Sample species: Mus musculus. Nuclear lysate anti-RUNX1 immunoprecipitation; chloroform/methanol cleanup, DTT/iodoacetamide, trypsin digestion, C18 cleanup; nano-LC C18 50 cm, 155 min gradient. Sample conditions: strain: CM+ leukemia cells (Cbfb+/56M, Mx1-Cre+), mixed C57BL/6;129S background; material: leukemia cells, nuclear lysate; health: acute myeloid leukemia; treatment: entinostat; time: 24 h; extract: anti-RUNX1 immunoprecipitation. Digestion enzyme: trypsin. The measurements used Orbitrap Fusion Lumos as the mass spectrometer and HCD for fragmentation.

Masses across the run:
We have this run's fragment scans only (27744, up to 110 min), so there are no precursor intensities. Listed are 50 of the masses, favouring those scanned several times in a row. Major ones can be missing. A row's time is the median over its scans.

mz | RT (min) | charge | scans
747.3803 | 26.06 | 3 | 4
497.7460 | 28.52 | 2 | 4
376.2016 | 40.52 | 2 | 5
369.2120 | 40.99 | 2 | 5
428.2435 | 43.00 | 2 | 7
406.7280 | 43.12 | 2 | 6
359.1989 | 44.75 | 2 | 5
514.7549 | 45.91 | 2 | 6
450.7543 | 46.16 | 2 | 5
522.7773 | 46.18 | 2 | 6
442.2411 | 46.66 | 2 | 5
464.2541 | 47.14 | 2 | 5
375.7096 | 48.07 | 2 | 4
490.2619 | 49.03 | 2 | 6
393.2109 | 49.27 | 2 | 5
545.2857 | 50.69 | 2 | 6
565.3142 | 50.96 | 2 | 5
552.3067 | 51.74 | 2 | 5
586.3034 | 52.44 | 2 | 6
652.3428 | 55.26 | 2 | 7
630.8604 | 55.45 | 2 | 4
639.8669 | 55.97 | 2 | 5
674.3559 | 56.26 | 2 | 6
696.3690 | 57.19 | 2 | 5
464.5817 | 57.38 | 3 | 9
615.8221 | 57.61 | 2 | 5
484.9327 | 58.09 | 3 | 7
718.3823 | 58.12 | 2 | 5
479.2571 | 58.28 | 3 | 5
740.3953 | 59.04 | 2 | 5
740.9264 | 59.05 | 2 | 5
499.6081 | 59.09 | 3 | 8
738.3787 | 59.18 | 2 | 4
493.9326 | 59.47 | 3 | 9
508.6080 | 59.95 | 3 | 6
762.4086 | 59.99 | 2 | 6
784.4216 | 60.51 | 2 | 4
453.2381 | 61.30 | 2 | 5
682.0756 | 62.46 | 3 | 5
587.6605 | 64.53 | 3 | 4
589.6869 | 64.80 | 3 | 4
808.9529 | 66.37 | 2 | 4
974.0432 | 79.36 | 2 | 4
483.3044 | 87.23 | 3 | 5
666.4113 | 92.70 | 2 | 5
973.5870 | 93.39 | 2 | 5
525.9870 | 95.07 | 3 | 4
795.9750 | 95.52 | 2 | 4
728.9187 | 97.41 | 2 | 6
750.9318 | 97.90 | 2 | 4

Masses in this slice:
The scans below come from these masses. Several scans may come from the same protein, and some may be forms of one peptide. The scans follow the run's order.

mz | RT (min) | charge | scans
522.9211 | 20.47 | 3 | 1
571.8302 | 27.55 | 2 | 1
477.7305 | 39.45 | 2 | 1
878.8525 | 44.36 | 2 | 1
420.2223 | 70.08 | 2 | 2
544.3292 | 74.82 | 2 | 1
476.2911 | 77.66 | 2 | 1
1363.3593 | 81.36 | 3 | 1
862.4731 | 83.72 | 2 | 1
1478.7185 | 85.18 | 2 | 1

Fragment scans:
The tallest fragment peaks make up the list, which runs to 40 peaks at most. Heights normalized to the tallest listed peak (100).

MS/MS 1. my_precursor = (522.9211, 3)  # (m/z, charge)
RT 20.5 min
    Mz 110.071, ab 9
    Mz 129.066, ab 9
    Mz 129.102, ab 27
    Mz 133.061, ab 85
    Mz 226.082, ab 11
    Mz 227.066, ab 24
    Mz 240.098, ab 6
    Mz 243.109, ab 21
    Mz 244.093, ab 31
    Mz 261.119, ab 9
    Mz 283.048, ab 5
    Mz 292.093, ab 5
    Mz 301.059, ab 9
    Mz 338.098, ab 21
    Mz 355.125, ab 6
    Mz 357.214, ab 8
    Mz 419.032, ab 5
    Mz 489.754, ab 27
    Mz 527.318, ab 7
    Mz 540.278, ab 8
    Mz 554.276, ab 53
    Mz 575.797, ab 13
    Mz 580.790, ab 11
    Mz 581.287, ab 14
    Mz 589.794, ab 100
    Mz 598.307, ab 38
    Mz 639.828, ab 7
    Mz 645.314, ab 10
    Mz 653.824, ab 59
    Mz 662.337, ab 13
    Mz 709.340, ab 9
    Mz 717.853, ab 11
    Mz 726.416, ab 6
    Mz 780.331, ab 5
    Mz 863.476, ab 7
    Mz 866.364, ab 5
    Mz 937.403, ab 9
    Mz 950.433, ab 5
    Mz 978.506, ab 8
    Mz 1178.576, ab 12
Top candidate: QDGGQRHVRDDGAR
Assignment confidence: very weak, 35%
Alternatives: something else - moderate, 65%
Assigned peaks: {"110.071": "imm(H)", "226.082": "b2-H2O", "227.066": "b2-NH3", "243.109": "internal-GGQ", "244.093": "b2", "653.824": "y12-NH3++", "662.337": "y12++"}

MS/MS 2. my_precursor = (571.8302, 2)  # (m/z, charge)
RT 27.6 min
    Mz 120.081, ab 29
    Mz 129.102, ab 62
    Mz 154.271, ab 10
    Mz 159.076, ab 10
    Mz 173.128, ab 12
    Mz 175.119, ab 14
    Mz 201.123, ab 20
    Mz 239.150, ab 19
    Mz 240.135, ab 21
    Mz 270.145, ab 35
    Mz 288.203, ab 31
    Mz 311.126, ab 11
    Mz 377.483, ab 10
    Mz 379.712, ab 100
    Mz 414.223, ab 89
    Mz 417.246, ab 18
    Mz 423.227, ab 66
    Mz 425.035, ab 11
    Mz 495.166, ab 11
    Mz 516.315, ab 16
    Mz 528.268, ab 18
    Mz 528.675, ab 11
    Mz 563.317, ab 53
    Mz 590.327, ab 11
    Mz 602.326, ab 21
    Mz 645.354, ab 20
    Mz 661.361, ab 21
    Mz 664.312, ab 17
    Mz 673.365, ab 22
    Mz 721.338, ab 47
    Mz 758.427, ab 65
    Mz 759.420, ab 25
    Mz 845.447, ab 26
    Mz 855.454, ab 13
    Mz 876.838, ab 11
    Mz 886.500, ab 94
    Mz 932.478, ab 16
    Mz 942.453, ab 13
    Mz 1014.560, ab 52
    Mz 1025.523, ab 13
Top candidate: KQLVQEELR
Assignment confidence: very strong, 98%
Assigned peaks: {"175.119": "y1", "239.150": "b2-H2O", "240.135": "b2-NH3", "288.203": "y2", "417.246": "y3", "563.317": "parent-NH3++", "855.454": "b7", "886.500": "y7", "1014.560": "y8"}

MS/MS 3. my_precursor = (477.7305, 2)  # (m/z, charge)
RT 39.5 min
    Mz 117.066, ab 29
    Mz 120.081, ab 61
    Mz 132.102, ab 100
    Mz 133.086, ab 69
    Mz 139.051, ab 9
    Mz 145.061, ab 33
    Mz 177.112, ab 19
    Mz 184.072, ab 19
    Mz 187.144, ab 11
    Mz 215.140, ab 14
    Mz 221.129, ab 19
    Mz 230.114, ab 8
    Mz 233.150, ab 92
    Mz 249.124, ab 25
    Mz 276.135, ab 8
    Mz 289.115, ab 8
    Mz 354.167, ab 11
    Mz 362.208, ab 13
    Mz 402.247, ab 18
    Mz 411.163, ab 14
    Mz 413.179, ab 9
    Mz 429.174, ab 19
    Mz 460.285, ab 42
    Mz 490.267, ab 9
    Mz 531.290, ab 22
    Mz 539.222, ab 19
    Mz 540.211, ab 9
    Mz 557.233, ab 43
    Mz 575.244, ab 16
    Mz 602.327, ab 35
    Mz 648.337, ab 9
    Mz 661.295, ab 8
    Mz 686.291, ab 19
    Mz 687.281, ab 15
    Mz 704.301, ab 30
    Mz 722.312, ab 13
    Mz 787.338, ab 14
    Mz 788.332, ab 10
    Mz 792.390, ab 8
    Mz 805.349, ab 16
Top candidate: GSGSGTQFTL
Assignment confidence: very strong, 99%
Assigned peaks: {"117.066": "a2", "120.081": "imm(F)", "132.102": "y1", "145.061": "b2", "184.072": "b3-H2O", "215.140": "y2-H2O", "221.129": "internal-FT-CO", "230.114": "internal-TQ", "233.150": "y2", "249.124": "internal-FT", "276.135": "internal-QF", "289.115": "b4", "362.208": "y3-H2O", "429.174": "b6-H2O", "490.267": "y4-H2O", "557.233": "b7-H2O", "575.244": "b7", "648.337": "y6-H2O", "704.301": "b8-H2O", "722.312": "b8", "792.390": "y8-H2O", "805.349": "b9-H2O"}

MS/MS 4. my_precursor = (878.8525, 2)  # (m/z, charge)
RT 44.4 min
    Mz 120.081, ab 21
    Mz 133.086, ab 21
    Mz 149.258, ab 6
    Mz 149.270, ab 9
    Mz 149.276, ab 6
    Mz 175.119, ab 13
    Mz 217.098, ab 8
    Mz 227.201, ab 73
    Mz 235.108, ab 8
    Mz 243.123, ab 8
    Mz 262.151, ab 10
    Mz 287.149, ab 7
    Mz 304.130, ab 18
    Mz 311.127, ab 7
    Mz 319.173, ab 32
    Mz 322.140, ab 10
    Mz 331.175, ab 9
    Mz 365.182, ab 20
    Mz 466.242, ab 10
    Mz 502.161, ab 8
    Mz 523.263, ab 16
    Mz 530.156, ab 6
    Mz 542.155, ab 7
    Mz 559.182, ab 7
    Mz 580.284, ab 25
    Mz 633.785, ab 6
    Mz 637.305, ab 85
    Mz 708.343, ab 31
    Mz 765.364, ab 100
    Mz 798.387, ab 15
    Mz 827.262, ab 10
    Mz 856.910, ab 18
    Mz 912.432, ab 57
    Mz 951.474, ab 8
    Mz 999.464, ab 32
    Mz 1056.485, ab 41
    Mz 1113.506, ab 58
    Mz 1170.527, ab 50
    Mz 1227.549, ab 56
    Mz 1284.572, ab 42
Top candidate: FSSC(+47.98)GGGGGSFGAGGGFGSR
Assignment confidence: strong, 90%
Assigned peaks: {"120.081": "imm(F)", "175.119": "y1", "217.098": "b2-H2O", "235.108": "b2", "262.151": "y2", "304.130": "b3-H2O", "319.173": "y3", "322.140": "b3", "466.242": "y4", "502.161": "a5", "523.263": "y5", "530.156": "b5", "580.284": "y6", "633.785": "y16-H2O++", "637.305": "y7", "708.343": "y8", "765.364": "y9", "827.262": "b10-H2O", "912.432": "y10", "999.464": "y11", "1056.485": "y12", "1113.506": "y13", "1170.527": "y14", "1227.549": "y15", "1284.572": "y16"}

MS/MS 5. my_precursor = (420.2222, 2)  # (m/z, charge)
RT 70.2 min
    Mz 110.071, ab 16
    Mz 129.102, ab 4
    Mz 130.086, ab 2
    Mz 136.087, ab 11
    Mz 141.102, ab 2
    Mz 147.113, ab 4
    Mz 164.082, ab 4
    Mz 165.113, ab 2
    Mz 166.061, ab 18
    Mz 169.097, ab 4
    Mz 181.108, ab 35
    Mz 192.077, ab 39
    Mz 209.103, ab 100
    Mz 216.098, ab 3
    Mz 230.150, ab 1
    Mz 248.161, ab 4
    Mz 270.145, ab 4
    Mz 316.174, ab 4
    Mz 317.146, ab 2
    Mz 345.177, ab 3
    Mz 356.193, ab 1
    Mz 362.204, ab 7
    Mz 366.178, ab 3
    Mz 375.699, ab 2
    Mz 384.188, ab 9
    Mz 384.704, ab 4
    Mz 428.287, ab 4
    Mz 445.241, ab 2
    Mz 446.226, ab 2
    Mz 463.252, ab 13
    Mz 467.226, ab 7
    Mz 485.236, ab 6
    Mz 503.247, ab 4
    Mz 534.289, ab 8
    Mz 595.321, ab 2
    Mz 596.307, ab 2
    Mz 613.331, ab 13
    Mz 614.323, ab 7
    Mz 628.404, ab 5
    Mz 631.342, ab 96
Top candidate: AHPATNTK
Assignment confidence: very strong, 99%
Assigned peaks: {"110.071": "imm(H)", "129.102": "y1-H2O", "130.086": "y1-NH3", "141.102": "internal-PA-CO", "147.113": "y1", "169.097": "internal-PA", "181.108": "a2", "209.103": "b2", "216.098": "internal-TN", "230.150": "y2-H2O", "248.161": "y2", "270.145": "internal-PAT", "316.174": "y6++", "317.146": "internal-TNT", "345.177": "y3-NH3", "362.204": "y3", "375.699": "y7-H2O++", "384.188": "internal-PATN", "384.704": "y7++", "445.241": "y4-H2O", "446.226": "y4-NH3", "463.252": "y4", "485.236": "internal-PATNT", "534.289": "y5", "613.331": "y6-H2O", "631.342": "y6"}

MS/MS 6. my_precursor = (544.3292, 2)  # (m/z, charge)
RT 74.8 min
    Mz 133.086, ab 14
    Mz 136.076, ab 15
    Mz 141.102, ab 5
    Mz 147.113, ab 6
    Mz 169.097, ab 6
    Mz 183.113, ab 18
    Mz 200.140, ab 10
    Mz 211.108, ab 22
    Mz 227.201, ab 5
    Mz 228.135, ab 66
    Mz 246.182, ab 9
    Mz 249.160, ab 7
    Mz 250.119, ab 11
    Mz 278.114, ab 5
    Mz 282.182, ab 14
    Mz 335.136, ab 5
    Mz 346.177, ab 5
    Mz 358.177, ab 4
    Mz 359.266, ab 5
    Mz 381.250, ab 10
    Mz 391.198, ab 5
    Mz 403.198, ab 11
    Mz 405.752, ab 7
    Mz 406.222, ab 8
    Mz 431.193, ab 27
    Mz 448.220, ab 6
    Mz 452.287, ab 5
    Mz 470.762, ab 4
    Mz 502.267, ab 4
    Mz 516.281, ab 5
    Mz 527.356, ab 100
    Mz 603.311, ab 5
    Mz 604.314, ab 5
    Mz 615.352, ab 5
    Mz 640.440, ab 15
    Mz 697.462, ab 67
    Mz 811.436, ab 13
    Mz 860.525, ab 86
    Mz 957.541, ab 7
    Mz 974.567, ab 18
Top candidate: LNYGIPAIVK
Assignment confidence: very strong, 99%
Assigned peaks: {"136.076": "imm(Y)", "141.102": "internal-PA-CO", "147.113": "y1", "169.097": "internal-PA", "200.140": "a2", "211.108": "b2-NH3", "228.135": "b2", "246.182": "y2", "250.119": "internal-NY-CO", "278.114": "internal-NY", "282.182": "internal-IPA", "335.136": "internal-NYG", "359.266": "y3", "381.250": "internal-PAIV", "391.198": "b3", "431.193": "b4-NH3", "448.220": "b4", "527.356": "y5", "640.440": "y6", "697.462": "y7", "860.525": "y8", "957.541": "y9-NH3", "974.567": "y9"}

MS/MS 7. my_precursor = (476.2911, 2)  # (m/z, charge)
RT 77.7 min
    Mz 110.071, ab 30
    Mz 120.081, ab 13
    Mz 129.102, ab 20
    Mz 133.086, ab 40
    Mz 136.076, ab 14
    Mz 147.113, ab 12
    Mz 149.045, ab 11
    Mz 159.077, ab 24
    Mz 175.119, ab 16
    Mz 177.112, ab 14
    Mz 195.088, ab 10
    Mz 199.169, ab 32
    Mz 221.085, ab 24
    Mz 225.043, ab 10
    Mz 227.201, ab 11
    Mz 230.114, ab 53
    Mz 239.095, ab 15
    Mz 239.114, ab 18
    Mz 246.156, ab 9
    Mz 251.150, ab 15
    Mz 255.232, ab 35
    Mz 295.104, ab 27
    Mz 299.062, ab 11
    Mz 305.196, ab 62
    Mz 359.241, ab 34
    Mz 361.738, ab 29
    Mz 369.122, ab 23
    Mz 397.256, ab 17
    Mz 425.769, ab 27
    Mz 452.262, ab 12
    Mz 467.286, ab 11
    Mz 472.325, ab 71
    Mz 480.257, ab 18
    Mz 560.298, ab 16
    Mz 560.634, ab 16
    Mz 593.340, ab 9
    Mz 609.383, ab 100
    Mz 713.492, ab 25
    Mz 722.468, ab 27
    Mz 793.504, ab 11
Top candidate: TGALHILAR
Assignment confidence: very strong, 99%
Assigned peaks: {"110.071": "imm(H)", "159.077": "b2", "175.119": "y1", "230.114": "b3", "246.156": "y2", "251.150": "internal-LH", "305.196": "y5++", "359.241": "y3", "361.738": "y6++", "397.256": "y7++", "425.769": "y8++", "452.262": "a5", "467.286": "parent-H2O++", "472.325": "y4", "480.257": "b5", "593.340": "b6", "609.383": "y5", "722.468": "y6", "793.504": "y7"}

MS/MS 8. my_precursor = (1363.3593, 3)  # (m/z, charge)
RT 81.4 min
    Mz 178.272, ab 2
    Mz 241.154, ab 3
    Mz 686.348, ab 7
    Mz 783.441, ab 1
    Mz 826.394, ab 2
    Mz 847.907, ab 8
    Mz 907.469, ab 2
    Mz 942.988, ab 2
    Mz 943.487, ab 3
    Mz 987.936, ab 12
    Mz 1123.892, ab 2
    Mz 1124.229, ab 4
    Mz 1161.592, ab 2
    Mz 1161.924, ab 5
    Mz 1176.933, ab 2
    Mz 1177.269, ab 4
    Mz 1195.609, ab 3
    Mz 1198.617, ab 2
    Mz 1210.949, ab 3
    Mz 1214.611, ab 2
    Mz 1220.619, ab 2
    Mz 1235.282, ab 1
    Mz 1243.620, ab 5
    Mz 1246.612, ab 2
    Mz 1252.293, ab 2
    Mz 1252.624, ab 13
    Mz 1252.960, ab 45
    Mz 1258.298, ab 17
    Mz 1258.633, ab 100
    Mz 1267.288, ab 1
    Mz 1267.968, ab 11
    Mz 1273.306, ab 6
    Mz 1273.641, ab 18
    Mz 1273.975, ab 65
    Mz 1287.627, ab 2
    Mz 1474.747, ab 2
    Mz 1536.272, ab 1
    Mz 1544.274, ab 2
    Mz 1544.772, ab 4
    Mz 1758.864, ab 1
Top candidate: unassigned

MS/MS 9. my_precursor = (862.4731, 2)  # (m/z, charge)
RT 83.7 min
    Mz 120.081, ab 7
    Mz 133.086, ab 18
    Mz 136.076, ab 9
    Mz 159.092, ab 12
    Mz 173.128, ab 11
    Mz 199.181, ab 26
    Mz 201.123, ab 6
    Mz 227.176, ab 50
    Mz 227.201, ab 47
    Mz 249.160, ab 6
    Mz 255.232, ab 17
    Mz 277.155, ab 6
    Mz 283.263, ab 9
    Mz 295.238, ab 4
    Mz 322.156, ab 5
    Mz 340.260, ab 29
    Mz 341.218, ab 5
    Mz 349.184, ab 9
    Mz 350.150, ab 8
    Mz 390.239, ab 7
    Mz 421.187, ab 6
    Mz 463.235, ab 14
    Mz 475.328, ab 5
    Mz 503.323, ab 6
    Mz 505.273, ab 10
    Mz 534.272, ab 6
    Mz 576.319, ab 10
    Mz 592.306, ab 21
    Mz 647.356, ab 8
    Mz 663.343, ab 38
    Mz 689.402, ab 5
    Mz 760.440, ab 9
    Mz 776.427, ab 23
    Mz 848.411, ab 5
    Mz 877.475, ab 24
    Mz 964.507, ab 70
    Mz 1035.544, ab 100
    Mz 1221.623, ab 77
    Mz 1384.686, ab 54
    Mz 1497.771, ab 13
Top candidate: LLIYWASTLASGVSSR
Assignment confidence: moderate, 75%
Alternatives: something else - very weak, 25%
Assigned peaks: {"136.076": "imm(Y)", "159.092": "imm(W)", "199.181": "a2", "227.176": "b2", "249.160": "internal-IY-CO", "277.155": "internal-IY", "322.156": "internal-YW-CO", "340.260": "b3", "349.184": "y3", "350.150": "internal-YW", "390.239": "internal-LIY", "421.187": "internal-YWA", "463.235": "internal-IYW", "475.328": "a4", "503.323": "b4", "505.273": "y5", "534.272": "internal-IYWA", "576.319": "internal-LIYW", "592.306": "y6", "663.343": "y7", "689.402": "b5", "760.440": "b6", "776.427": "y8", "877.475": "y9", "964.507": "y10", "1035.544": "y11", "1221.623": "y12", "1384.686": "y13", "1497.771": "y14"}

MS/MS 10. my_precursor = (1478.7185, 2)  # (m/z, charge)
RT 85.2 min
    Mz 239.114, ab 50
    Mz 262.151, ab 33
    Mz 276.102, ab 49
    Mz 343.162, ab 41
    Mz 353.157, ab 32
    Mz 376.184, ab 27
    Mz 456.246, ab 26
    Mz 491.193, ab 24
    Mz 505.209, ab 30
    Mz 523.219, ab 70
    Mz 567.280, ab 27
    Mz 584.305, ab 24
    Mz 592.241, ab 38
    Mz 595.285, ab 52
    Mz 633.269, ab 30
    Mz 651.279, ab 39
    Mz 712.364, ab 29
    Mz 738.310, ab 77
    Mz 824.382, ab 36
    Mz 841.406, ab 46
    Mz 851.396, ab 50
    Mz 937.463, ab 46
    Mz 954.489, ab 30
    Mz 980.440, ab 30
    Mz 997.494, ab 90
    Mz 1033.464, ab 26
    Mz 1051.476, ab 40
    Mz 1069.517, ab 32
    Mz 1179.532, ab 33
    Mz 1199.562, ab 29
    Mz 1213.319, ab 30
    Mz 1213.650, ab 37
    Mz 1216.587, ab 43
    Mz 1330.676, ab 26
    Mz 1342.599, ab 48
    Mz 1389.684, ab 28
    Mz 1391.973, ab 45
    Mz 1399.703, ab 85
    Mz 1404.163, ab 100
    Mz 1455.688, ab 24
Top candidate: LDNLQQEIDFLTALYQAELSQM(+15.99)QTQ
Assignment confidence: very strong, 99%
Assigned peaks: {"276.102": "internal-QM(+15.99)", "343.162": "b3", "376.184": "y3", "456.246": "b4", "491.193": "internal-SQM(+15.99)Q", "505.209": "y4-H2O", "523.219": "y4", "567.280": "b5-NH3", "584.305": "b5", "633.269": "y5-H2O", "651.279": "y5", "712.364": "b6", "738.310": "y6", "824.382": "b7-NH3", "841.406": "b7", "851.396": "y7", "937.463": "b8-NH3", "954.489": "b8", "980.440": "y8", "1033.464": "y9-H2O", "1051.476": "y9", "1069.517": "b9", "1179.532": "y10", "1199.562": "b10-NH3", "1216.587": "b10", "1342.599": "y11", "1455.688": "y12"}

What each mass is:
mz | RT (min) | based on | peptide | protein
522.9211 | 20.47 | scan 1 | QDGGQRHVRDDGAR (only a guess) | -
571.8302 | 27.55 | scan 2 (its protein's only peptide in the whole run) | KQLVQEELR | Cdc42bpb (rests on one peptide)
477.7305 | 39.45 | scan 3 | GSGSGTQFTL | -
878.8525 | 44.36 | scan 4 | FSSC(+47.98)GGGGGSFGAGGGFGSR | KRT1 of Homo sapiens (or a close relative), a contaminant
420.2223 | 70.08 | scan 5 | AHPATNTK | -
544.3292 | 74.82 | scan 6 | LNYGIPAIVK | Jup
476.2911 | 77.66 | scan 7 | TGALHILAR | Jup (or a close relative)
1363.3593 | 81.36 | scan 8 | no label | -
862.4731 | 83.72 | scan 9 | LLIYWASTLASGVSSR (uncertain) | -
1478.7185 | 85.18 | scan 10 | LDNLQQEIDFLTALYQAELSQM(+15.99)QTQ | KRT1 of Homo sapiens (or a close relative), a contaminant

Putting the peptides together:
- Scans 4 and 10: 2 peptides of Keratin, type II cytoskeletal 1 (KRT1, P04264, Homo sapiens), a common contaminant. These scans cover residues 46-65 and 305-329 of its 644 residues.
- Scans 6 and 7: 2 peptides of Junction plakoglobin (Jup, Q02257). These scans cover residues 478-487 and 564-572 of its 745 residues. 1 of the peptides could also come from a close relative.